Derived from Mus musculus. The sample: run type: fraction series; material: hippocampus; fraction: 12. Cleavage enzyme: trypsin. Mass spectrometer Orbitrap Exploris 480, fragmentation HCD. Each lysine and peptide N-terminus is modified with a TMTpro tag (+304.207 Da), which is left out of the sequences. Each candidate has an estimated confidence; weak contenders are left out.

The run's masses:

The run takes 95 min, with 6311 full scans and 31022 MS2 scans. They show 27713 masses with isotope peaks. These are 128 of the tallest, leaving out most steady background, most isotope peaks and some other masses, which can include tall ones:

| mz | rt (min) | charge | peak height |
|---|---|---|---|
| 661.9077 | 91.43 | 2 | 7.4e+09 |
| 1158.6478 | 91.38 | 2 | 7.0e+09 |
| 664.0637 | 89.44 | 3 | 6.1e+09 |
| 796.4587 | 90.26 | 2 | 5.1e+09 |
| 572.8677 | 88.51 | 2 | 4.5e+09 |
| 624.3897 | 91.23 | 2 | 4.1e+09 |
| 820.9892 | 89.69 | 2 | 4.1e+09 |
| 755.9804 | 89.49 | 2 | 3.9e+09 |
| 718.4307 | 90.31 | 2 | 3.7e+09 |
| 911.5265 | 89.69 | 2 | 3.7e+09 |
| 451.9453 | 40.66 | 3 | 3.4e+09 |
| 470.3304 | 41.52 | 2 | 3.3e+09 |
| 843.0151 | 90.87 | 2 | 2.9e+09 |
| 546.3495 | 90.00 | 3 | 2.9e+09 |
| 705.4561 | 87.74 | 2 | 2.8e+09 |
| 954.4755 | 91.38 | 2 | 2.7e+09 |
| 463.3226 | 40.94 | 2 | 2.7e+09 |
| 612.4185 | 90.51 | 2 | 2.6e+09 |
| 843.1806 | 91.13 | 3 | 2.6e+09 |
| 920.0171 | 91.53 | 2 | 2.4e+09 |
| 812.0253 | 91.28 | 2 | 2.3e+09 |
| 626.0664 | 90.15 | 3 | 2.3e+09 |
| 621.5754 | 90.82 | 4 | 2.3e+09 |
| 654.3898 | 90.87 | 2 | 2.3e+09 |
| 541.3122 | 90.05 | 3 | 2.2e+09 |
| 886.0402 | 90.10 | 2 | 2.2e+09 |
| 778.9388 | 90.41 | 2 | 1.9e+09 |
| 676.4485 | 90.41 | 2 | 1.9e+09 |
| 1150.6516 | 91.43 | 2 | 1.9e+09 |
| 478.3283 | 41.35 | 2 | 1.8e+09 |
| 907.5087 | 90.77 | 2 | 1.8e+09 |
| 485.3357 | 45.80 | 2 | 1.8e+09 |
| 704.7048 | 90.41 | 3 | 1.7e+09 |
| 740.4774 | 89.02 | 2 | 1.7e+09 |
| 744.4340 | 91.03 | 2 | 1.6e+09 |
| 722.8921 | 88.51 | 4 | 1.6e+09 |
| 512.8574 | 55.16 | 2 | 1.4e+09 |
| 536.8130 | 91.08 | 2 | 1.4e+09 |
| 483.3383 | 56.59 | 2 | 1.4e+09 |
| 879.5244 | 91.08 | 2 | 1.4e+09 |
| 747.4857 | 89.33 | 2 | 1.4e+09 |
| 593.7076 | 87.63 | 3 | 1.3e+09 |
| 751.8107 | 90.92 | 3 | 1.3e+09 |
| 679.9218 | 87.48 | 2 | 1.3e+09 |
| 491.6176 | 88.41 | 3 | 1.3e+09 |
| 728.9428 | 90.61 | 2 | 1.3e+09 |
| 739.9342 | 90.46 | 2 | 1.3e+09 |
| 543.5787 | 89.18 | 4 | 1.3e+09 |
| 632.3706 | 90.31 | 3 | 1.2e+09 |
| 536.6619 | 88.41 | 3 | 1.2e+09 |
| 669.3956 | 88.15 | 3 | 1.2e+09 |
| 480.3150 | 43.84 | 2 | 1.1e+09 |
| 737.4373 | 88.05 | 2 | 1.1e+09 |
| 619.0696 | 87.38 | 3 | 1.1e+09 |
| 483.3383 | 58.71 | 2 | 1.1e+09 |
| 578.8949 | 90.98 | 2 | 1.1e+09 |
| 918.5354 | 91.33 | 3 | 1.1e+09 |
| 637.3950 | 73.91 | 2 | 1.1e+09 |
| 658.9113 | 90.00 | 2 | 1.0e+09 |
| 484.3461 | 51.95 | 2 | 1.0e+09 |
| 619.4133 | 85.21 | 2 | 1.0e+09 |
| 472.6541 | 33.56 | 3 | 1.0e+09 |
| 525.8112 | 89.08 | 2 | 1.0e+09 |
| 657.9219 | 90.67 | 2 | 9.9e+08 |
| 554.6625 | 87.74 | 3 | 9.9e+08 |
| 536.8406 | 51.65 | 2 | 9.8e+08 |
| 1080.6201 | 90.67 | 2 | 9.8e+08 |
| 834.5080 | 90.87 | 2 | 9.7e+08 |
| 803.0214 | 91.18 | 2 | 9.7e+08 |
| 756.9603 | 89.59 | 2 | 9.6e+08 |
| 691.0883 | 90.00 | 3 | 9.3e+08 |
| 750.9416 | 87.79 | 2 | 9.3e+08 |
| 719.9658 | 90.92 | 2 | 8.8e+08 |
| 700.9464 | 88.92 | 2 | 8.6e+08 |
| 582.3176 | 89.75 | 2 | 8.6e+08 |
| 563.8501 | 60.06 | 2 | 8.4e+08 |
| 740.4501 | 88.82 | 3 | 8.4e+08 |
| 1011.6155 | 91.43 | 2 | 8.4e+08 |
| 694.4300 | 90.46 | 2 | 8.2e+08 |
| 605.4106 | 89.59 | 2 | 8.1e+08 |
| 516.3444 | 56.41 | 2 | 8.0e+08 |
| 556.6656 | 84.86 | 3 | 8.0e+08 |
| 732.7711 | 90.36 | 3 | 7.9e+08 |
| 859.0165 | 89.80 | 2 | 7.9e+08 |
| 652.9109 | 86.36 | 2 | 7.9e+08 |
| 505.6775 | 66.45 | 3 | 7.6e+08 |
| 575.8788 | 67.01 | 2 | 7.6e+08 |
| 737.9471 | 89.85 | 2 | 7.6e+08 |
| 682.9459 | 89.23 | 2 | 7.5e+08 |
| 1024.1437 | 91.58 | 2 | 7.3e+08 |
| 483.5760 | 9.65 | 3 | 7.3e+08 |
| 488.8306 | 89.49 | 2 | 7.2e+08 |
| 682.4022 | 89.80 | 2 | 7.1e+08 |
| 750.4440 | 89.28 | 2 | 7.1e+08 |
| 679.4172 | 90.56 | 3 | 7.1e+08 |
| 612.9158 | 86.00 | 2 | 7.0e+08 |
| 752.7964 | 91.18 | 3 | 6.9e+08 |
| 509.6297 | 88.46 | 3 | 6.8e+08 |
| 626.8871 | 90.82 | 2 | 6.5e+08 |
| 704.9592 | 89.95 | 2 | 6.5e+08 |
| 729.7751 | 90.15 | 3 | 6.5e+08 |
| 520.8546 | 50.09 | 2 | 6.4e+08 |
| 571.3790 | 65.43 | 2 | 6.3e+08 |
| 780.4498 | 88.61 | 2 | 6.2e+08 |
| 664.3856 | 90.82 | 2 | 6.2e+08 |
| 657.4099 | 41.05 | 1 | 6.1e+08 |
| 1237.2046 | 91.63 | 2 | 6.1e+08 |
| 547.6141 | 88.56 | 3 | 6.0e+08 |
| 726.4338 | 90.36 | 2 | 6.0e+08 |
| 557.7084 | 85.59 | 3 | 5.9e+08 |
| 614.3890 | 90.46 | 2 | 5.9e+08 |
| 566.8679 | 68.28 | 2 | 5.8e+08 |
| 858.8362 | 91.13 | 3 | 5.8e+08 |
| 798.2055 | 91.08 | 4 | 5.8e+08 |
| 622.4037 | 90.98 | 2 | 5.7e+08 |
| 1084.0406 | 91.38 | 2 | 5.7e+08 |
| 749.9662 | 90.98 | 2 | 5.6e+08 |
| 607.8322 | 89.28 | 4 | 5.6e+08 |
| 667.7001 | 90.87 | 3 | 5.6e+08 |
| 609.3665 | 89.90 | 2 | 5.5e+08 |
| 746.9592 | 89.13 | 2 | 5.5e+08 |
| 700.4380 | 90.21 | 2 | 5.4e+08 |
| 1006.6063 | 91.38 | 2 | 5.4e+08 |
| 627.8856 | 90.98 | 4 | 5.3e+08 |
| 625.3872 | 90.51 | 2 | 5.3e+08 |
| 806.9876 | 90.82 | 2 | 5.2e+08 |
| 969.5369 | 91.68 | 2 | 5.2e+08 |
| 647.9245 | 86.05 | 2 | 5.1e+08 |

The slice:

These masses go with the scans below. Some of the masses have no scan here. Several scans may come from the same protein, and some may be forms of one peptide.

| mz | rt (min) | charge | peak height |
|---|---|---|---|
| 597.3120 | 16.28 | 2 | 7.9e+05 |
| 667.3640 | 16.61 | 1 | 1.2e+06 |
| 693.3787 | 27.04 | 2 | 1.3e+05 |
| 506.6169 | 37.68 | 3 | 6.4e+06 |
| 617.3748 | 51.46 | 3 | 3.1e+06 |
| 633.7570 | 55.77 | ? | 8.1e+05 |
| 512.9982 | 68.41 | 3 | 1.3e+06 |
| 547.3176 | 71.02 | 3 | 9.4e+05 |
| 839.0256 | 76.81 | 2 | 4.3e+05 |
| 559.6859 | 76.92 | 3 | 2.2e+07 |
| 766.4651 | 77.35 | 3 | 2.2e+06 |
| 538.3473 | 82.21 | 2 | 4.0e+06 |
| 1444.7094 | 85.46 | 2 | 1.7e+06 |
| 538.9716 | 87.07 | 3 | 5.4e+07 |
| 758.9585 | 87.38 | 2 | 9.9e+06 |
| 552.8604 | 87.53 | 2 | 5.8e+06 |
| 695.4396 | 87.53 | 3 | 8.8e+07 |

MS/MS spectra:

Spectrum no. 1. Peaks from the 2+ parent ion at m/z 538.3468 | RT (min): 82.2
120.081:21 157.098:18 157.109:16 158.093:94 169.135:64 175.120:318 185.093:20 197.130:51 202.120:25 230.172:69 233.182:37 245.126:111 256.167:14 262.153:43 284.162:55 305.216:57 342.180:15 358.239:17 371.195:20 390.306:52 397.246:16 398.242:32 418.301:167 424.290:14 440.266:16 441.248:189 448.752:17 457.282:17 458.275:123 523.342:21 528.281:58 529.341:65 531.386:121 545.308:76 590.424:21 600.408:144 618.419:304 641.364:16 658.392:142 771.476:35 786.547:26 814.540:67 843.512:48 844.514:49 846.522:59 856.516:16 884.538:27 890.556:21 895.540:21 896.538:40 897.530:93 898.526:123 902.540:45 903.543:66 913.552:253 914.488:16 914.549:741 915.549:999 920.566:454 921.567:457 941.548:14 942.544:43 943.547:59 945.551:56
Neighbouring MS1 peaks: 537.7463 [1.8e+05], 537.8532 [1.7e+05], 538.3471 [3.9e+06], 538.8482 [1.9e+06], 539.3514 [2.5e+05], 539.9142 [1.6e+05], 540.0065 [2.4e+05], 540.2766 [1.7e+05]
Interpretation: LLSPVSR 0.95
Protein: Liprin-alpha 4 (Ppfia4, B8QI36)
Ion assignments:
y1	175.120
b3	618.419
y4-NH3	441.248
b1	418.301
b3-H2O	600.408
y6	658.392
y4	458.275
b2	531.386
y2-NH3	245.126
y1-NH3	158.093
y5	545.308
b5	814.540
precursor-H2O^2	529.341
y5-NH3	528.281
cleaved tag	305.216
internal-SPV	284.162
a1	390.306
y2	262.153
a5	786.547
a3	590.424
internal-SPVS	371.195
y4-H2O	440.266
y6-NH3	641.364
y1-H2O	157.109
internal-LSPV	397.246

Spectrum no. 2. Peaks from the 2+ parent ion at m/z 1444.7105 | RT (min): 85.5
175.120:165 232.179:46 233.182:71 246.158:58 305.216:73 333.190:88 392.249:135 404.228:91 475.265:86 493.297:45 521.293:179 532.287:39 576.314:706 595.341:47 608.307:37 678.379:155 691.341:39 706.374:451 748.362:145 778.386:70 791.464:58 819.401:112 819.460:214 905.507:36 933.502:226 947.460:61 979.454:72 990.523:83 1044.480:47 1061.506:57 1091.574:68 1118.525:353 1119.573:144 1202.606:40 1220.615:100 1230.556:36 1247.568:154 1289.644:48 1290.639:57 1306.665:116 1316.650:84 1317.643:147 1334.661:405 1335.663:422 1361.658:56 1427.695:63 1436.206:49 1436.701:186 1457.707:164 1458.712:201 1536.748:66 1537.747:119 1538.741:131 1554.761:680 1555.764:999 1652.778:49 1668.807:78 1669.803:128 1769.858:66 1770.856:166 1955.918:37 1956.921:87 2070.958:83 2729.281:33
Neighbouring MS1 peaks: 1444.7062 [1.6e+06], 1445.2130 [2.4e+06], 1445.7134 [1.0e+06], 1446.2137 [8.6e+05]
Interpretation: SEGQLNGETNPPIEGNQAGDTAASAR 0.99
Protein: Protein SON (Son, Q9QX47)
Ion assignments:
y16 iso1	1555.764
y6	576.314
y16	1554.761
b4	706.374
b10 iso1	1335.663
b10	1334.661
y12	1118.525
b6	933.502
b5	819.460
y15 iso1	1458.712
b2	521.293
y1	175.120
y15	1457.707
a4	678.379
y13	1247.568
b10-NH3	1317.643
y8	748.362
b8	1119.573
b1	392.249
y16-NH3 iso1	1538.741
y17 iso1	1669.803
y16-NH3	1537.747
a10	1306.665
y9	819.401
b9	1220.615
y4	404.228
y3	333.190
y5	475.265
b10-H2O	1316.650
b7	990.523
y17	1668.807
cleaved tag	305.216
a8	1091.574
y16-H2O	1536.748
y18	1769.858
y10	947.460
a5	791.464
y2	246.158
y11	1061.506
precursor-NH3^2	1436.206
y11-NH3	1044.480
a2	493.297
b9-H2O	1202.606
y7	691.341
y20	1955.918
internal-PPIEGN	608.307
a6	905.507

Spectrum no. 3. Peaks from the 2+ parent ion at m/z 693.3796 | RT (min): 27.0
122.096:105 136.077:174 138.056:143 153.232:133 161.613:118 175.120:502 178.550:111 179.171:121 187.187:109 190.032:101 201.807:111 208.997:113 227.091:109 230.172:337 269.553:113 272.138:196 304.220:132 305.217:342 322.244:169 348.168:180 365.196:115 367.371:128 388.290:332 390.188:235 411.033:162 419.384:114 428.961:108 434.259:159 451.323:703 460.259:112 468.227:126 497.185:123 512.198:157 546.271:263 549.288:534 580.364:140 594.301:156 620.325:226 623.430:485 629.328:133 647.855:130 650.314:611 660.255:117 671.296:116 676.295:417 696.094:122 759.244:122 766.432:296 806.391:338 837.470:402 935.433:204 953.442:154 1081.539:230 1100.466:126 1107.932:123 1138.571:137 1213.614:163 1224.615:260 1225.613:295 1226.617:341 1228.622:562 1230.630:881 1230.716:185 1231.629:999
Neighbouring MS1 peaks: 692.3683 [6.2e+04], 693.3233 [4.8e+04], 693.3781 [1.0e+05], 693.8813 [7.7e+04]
Interpretation: EDAGEEK 0.90
Protein: Secretogranin-1 (Chgb, P16014)
Ion assignments:
y1	451.323
b2	549.288
y5	837.470
cleaved tag	305.217
b5	806.391
y4	766.432
b3	620.325
b6	935.433
b1	434.259
y2	580.364

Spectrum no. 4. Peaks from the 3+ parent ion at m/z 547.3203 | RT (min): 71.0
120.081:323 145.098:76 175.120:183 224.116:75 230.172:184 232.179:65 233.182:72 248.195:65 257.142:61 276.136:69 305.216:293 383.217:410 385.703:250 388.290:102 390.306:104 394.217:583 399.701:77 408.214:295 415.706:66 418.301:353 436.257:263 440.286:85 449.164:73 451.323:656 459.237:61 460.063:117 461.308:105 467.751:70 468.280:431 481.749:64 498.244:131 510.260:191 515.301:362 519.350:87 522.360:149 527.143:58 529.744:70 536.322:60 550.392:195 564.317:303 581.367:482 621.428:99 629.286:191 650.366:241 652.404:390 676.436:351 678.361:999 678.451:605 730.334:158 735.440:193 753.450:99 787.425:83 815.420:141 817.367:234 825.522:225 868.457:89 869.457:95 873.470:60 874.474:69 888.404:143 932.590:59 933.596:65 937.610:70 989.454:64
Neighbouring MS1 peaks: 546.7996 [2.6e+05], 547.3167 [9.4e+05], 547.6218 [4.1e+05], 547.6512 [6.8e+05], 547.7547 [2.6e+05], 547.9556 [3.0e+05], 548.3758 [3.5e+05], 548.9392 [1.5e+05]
Interpretation: MQNHFGAVK 0.90
Protein: Nuclear pore complex protein Nup54 (Nup54, Q8BTS4)
Ion assignments:
b3	678.361
y1	451.323
y4	678.451
imm. F	120.081
b2	564.317
b4^2	408.214
cleaved tag	305.216
b1	436.257
a3	650.366
y5	825.522
y2	550.392
b6^2	510.260
b4	815.420
y3	621.428
a4	787.425
b4-NH3^2	399.701
internal-FGA	276.136
b5^2	481.749
a2	536.322

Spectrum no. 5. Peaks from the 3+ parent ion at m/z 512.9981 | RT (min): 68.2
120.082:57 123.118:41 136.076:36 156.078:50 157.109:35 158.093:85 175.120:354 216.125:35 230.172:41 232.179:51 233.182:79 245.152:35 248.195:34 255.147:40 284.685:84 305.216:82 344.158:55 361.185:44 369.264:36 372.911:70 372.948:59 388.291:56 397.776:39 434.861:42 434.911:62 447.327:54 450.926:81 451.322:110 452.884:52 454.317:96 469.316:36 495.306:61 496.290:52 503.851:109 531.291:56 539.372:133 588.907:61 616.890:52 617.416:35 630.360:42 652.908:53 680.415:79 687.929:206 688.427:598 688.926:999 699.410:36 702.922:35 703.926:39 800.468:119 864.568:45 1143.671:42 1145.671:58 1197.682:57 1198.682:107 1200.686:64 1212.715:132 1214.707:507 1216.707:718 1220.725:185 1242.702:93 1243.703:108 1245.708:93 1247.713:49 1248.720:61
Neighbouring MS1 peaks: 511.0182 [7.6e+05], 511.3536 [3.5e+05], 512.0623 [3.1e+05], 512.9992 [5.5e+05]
Interpretation: KGLVAVGER 0.99
Protein: Protein SON (Son, Q9QX47)
Ion assignments:
y1	175.120
b5^2	539.372
y8	800.468
b4^2	503.851
b3^2	454.317
y1-NH3	158.093
cleaved tag	305.216
b6^2	588.907
y5	531.291
y3-NH3	344.158
y3	361.185
y6	630.360
b2^2	397.776
b1^2	369.264
b7^2	617.416
y1-H2O	157.109

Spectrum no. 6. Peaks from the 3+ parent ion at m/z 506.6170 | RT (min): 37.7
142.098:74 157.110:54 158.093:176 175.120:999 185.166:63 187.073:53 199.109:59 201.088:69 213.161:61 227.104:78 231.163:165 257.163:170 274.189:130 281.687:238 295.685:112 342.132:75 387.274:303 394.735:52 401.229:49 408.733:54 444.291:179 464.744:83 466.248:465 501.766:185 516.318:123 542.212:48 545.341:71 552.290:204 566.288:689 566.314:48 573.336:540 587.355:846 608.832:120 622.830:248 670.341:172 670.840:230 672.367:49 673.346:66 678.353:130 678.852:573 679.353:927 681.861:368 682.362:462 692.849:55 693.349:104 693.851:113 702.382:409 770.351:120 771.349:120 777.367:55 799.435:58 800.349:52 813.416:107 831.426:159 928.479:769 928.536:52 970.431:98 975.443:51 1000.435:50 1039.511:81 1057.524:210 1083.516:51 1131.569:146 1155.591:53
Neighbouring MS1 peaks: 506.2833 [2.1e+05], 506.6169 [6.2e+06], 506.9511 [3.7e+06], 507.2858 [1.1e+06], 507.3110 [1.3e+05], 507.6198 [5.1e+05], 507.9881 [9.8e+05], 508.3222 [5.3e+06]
Interpretation: REPEDAELVR 0.99
Protein: A-kinase anchor protein 7 isoform alpha (Akap7, O55074)
Ion assignments:
y1	175.120
y5	587.355
y8	928.479
b7^2	566.288
b2-NH3	573.336
b5^2	466.248
y6	702.382
y3	387.274
b8^2	622.830
y9	1057.524
b6^2	501.766
y1-NH3	158.093
y2-NH3	257.163
b1^2	231.163
y7	831.426
b7	1131.569
y2	274.189
y4	516.318
b2^2	295.685
y7-H2O	813.416
y8^2	464.744
y9-H2O	1039.511
internal-EP	227.104
internal-PED	342.132
internal-AE	201.088
internal-LV-CO	185.166
internal-LV	213.161
internal-EP-CO	199.109
b4-NH3	799.435
b4^2	408.733
y1-H2O	157.110
internal-DA	187.073
b9^2	672.367
internal-PEDAE	542.212

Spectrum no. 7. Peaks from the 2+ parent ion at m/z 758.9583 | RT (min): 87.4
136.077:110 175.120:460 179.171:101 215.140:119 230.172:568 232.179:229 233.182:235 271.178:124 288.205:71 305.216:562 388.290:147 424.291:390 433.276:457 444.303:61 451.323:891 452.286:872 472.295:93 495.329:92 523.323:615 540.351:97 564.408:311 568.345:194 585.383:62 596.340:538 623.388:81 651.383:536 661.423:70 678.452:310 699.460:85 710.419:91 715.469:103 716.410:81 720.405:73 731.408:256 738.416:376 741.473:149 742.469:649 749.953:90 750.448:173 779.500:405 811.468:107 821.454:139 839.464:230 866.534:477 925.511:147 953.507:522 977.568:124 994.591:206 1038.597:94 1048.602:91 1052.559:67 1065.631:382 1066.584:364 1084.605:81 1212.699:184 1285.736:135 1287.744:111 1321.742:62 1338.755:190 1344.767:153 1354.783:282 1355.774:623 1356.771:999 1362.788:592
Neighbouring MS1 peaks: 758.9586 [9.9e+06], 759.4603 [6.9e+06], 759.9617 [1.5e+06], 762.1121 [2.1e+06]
Interpretation: FAQSTNLK 0.99
Protein: Transcriptional repressor protein YY1 (Yy1, Q00899) (or a close relative)
Ion assignments:
y1	451.323
b1	452.286
b2	523.323
cleaved tag	305.216
b3	651.383
b6	953.507
y5	866.534
y4	779.500
a1	424.291
y7	1065.631
b4	738.416
b7	1066.584
y2	564.408
y3	678.452
b5	839.464
y6	994.591
precursor-NH3^2	750.448
a6	925.511
b5-H2O	821.454
y6-NH3	977.568
a5	811.468
a7	1038.597
a2	495.329
y7-NH3	1048.602
a4	710.419
precursor-H2O^2	749.953
a3	623.388
b4-H2O	720.405
y3-NH3	661.423

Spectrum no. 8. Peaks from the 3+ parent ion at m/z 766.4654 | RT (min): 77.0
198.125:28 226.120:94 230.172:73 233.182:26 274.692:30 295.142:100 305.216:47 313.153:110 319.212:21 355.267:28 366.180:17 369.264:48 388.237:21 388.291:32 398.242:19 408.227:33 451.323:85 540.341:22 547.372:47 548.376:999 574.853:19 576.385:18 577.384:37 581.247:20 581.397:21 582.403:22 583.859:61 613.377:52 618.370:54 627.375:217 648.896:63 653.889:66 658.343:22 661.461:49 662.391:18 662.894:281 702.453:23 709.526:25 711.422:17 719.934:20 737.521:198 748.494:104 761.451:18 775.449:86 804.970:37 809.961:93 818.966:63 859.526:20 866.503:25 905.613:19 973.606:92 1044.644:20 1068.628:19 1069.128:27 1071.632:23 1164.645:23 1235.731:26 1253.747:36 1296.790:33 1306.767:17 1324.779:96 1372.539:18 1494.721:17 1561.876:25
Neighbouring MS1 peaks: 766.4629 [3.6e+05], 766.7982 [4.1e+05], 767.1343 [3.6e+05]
Interpretation: KPASSSSAPQSIPK 0.99
Protein: Enhancer of mRNA-decapping protein 3 (Edc3, Q8K2D3)
Ion assignments:
y2	548.376
b8^2	662.894
b7^2	627.375
b1	737.521
internal-PQS	313.153
y4	748.494
internal-PQS-H2O	295.142
b8	1324.779
internal-PQ	226.120
b11-H2O^2	809.961
y6	973.606
b10^2	775.449
y1	451.323
b8-H2O^2	653.889
b11^2	818.966
b6^2	583.859
b7-H2O^2	618.370
y3	661.461
b1^2	369.264
cleaved tag	305.216
b7	1253.747
a8	1296.790
y2^2	274.692
internal-PQ-CO	198.125
b7-H2O	1235.731
a1	709.526
b12-H2O^2	866.503
b5^2	540.341
y5-NH3	859.526
y7	1044.644
b6-H2O^2	574.853
b3	905.613
b8-H2O	1306.767
b9^2	711.422

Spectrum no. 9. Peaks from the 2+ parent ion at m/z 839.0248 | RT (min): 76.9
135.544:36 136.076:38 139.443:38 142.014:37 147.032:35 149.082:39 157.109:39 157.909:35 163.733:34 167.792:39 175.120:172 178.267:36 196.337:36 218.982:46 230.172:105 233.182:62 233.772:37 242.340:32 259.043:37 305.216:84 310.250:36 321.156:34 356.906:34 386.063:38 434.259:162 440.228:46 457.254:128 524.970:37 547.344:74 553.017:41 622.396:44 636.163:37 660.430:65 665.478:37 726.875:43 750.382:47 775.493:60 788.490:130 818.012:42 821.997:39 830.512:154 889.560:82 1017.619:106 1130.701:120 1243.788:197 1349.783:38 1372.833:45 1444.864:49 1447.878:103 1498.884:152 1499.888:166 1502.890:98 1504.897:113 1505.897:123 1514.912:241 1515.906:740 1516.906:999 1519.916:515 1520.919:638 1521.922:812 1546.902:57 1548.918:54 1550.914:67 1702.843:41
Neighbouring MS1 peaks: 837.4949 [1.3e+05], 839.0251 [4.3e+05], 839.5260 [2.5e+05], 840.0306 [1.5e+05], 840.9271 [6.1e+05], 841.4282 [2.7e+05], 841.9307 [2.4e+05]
Interpretation: ELLQKPNAR 0.99
Protein: Metabotropic glutamate receptor 3 (Grm3, Q9QYS2)
Ion assignments:
y8	1243.788
y1	175.120
b1	434.259
precursor-NH3^2	830.512
b4	788.490
y4	457.254
y7	1130.701
y6	1017.619
cleaved tag	305.216
y5	889.560
b2	547.344
b3	660.430
y4-NH3	440.228
y8^2	622.396
y1-H2O	157.109

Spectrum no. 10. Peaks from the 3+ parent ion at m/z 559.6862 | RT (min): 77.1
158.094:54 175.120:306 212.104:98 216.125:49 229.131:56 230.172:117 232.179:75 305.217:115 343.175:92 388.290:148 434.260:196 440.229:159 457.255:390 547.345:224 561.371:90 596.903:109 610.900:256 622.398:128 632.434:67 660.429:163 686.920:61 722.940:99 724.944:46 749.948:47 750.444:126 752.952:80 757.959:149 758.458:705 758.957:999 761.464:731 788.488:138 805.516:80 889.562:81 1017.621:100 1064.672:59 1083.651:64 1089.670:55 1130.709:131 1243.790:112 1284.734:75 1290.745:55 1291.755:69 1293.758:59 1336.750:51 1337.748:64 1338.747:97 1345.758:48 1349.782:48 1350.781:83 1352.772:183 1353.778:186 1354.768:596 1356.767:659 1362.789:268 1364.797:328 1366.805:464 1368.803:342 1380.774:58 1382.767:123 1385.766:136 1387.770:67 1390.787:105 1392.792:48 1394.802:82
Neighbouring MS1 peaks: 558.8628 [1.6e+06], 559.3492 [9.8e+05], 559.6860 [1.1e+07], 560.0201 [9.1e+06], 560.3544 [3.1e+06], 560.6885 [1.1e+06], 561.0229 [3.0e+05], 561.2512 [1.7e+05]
Same neutral mass as scan 9, at another charge and at about the same time. The peaks in common include scan 9's b4, y1, y4, y5, y6, y7, y8 and y8^2.
Interpretation: ELLQKPNAR 0.99
Protein: Metabotropic glutamate receptor 3 (Grm3, Q9QYS2)
Ion assignments:
y4	457.255
y1	175.120
b5^2	610.900
b2	547.345
b1	434.260
b3	660.429
y4-NH3	440.229
b4	788.488
y7	1130.709
y8^2	622.398
cleaved tag	305.217
y8	1243.790
y6	1017.621
y3-NH3	343.175
y5	889.562
a3	632.434
y4^2	229.131
y1-NH3	158.094

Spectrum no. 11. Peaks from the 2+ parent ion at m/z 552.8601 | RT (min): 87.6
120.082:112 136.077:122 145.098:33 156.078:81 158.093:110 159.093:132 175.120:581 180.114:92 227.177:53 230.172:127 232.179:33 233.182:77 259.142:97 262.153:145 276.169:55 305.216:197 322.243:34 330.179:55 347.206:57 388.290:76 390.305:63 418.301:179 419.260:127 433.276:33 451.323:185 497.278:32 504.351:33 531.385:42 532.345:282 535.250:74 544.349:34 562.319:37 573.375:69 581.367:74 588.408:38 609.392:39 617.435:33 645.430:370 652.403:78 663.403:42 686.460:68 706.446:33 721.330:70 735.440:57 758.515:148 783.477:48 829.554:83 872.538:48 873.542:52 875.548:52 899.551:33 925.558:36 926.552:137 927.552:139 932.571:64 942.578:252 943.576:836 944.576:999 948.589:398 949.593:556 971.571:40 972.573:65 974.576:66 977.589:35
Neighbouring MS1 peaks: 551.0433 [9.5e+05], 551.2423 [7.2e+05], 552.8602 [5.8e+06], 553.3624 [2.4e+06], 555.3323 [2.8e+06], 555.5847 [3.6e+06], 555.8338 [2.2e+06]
Interpretation: NLLLATR 0.98
Protein: Activated CDC42 kinase 1 (Tnk2, O54967)
Ion assignments:
y1	175.120
b3	645.430
b2	532.345
cleaved tag	305.216
b4	758.515
b1	419.260
y1-NH3	158.093
y2-NH3	259.142
b5	829.554
y5	573.375
y6	686.460
y3	347.206
y3-NH3	330.179
y2	276.169
precursor-NH3^2	544.349
a3	617.435
a2	504.351

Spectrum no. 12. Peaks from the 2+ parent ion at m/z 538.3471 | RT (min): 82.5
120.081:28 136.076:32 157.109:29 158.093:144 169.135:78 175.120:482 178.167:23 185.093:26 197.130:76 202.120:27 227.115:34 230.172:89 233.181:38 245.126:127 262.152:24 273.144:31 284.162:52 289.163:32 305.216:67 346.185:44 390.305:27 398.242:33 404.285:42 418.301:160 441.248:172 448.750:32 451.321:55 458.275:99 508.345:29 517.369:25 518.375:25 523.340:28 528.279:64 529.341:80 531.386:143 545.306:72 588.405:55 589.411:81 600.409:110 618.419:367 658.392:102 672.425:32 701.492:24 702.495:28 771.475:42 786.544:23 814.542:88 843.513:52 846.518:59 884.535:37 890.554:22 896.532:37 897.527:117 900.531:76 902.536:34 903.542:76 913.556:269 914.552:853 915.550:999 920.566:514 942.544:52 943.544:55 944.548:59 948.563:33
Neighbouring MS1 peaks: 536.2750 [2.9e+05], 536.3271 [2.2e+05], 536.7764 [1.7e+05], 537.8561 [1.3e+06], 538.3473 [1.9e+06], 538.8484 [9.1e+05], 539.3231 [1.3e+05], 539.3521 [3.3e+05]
Same precursor as scan 1 and at about the same time. Shared peaks include that scan's b2, b3, b5, y1, y2, y4, y5 and y6.
Interpretation: LLSPVSR 0.90
Protein: Liprin-alpha 4 (Ppfia4, B8QI36)
Ion assignments:
y1	175.120
b3	618.419
y4-NH3	441.248
b1	418.301
y1-NH3	158.093
b2	531.386
y2-NH3	245.126
b3-H2O	600.409
y6	658.392
y4	458.275
b5	814.542
precursor-H2O^2	529.341
y5	545.306
cleaved tag	305.216
y5-NH3	528.279
internal-SPV	284.162
y1-H2O	157.109
a1	390.305
y2	262.152
a5	786.544

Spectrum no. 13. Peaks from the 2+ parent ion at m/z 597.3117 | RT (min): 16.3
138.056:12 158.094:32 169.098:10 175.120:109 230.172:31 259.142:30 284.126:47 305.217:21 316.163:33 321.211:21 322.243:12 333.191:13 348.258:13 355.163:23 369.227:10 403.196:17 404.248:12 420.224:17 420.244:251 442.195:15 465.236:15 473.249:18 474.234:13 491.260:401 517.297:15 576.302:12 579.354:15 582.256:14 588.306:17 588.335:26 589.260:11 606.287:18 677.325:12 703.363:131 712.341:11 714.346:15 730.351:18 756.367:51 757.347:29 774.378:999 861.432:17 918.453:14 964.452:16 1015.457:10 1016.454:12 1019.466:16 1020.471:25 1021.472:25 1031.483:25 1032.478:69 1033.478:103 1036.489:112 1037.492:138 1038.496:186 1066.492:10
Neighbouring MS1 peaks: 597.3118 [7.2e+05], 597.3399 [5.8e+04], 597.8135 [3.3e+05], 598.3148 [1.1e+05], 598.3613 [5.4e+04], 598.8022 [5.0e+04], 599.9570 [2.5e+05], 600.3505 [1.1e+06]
Interpretation: DPADASGTR 0.99
Protein: Secretogranin-1 (Chgb, P16014)
Ion assignments:
y8	774.378
y5	491.260
b1	420.244
b4	703.363
y1	175.120
y8-H2O	756.367
internal-PAD	284.126
y3-NH3	316.163
y1-NH3	158.094
y2-NH3	259.142
y8-NH3	757.347
b3	588.335
internal-PADA	355.163
cleaved tag	305.217
y5-H2O	473.249
y6	606.287
y4-NH3	403.196
b6	861.432
y4	420.224
precursor-H2O^2	588.306
internal-PADAS	442.195
b2	517.297
b7	918.453
y3	333.191
y5-NH3	474.234
y7	677.325
y6-NH3	589.260
internal-PA	169.098

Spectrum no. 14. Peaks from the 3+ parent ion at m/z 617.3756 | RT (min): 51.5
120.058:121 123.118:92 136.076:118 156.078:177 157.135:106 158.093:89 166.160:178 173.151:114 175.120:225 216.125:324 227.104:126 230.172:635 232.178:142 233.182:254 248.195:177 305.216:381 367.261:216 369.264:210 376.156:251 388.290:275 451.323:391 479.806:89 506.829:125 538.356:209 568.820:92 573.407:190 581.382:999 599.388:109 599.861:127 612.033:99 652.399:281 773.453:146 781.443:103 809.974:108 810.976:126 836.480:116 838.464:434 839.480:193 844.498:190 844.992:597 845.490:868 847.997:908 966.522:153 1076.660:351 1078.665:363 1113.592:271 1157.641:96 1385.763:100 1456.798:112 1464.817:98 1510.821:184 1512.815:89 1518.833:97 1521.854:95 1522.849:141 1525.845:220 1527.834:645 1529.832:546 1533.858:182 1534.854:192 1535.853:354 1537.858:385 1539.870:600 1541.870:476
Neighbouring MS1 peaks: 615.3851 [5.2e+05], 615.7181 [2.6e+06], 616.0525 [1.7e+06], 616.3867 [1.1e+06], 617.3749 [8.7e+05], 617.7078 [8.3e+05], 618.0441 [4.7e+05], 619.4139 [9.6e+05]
Interpretation: KFQGENSK 0.90
Protein: Coiled-coil domain-containing protein 124 (Ccdc124, Q9D8X2)
Ion assignments:
y5	838.464
y1	451.323
cleaved tag	305.216
y3	652.399
y7	1113.592
b1^2	369.264
y2	538.356
y6	966.522
b5^2	599.861
b3^2	506.829
y4	781.443

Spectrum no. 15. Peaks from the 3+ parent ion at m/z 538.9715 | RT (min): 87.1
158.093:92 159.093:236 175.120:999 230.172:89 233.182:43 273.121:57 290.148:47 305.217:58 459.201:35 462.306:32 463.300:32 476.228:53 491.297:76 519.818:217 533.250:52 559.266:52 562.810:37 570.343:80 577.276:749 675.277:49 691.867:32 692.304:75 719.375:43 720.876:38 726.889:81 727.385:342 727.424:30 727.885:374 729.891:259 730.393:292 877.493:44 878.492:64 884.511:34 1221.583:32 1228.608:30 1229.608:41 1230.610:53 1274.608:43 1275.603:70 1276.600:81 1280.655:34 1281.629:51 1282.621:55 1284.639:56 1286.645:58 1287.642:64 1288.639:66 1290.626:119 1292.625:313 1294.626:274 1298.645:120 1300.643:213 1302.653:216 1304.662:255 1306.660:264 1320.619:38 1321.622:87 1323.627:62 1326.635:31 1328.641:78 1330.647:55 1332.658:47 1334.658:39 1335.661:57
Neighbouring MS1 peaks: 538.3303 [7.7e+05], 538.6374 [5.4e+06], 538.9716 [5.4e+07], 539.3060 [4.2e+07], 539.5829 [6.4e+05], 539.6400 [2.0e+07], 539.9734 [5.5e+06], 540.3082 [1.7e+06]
Interpretation: WKDTWDR 0.99
Protein: Myotubularin-related protein 5 (Sbf1, Q6ZPE2)
Ion assignments:
y1	175.120
y4	577.276
imm. W	159.093
b3^2	519.818
y1-NH3	158.093
b4^2	570.343
b1	491.297
y5	692.304
cleaved tag	305.217
y2-NH3	273.121
y3	476.228
y4-H2O	559.266
y5-NH3	675.277
y2	290.148
y6^2	562.810
y3-NH3	459.201
b2^2	462.306
a1	463.300

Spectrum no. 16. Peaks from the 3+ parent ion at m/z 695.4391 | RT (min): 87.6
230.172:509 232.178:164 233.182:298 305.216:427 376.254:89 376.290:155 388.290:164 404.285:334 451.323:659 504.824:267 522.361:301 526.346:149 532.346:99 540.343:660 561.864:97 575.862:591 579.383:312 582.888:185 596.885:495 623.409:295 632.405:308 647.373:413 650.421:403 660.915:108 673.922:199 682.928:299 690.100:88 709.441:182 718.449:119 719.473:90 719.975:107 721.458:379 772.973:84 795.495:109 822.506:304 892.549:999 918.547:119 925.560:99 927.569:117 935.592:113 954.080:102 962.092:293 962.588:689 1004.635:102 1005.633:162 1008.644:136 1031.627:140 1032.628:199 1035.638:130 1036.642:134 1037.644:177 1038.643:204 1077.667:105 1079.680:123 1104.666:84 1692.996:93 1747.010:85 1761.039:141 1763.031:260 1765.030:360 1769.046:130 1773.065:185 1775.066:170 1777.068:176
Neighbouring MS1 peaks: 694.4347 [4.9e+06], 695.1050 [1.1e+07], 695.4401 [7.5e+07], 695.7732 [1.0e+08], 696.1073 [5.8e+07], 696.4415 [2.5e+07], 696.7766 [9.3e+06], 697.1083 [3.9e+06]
Interpretation: VQDKLPTATAK 0.99
Protein: A-type potassium channel modulatory protein DPP6 (Dpp6, Q9Z218)
Ion assignments:
y6	892.549
b4^2	540.343
y1	451.323
b5^2	596.885
cleaved tag	305.216
b3	647.373
b1	404.285
y2	522.361
y3	623.409
y7	1005.633
a1	376.290
b4	1079.680
y5	795.495
y8^2 iso1	719.975
b2	532.346
y8^2	719.473
b9-H2O^2	772.973

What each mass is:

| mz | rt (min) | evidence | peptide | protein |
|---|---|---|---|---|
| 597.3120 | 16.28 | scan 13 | DPADASGTR | Chgb |
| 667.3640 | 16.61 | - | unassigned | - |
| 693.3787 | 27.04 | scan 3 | EDAGEEK | Chgb |
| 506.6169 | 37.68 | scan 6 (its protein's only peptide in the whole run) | REPEDAELVR | Akap7 (rests on one peptide) |
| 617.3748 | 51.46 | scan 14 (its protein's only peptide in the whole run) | KFQGENSK | Ccdc124 (rests on one peptide) |
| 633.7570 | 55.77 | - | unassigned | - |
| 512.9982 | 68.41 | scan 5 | KGLVAVGER | Son |
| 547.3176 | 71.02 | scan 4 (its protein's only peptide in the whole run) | MQNHFGAVK | Nup54 (rests on one peptide) |
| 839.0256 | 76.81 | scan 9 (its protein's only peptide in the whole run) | ELLQKPNAR | Grm3 (rests on one peptide) |
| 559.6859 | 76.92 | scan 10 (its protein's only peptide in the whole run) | ELLQKPNAR | Grm3 (rests on one peptide) |
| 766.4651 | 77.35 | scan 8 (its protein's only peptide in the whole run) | KPASSSSAPQSIPK | Edc3 (rests on one peptide) |
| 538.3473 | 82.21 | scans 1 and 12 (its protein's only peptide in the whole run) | LLSPVSR | Ppfia4 (rests on one peptide) |
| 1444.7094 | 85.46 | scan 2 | SEGQLNGETNPPIEGNQAGDTAASAR | Son |
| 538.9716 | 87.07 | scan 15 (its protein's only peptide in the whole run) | WKDTWDR | Sbf1 (rests on one peptide) |
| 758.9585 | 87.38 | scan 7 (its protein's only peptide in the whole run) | FAQSTNLK | Yy1 (or a close relative) (rests on one peptide) |
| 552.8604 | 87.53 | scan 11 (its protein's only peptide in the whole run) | NLLLATR | Tnk2 (rests on one peptide) |
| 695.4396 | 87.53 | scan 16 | VQDKLPTATAK | Dpp6 |

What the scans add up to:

- Scans 2 and 5: 2 peptides of Protein SON (Son, Q9QX47). These scans cover residues 29-54 and 2362-2370 of its 2444 residues.
- Scans 3 and 13: 2 peptides of Secretogranin-1 (Chgb, P16014). These scans cover residues 88-96 and 178-184 of its 677 residues.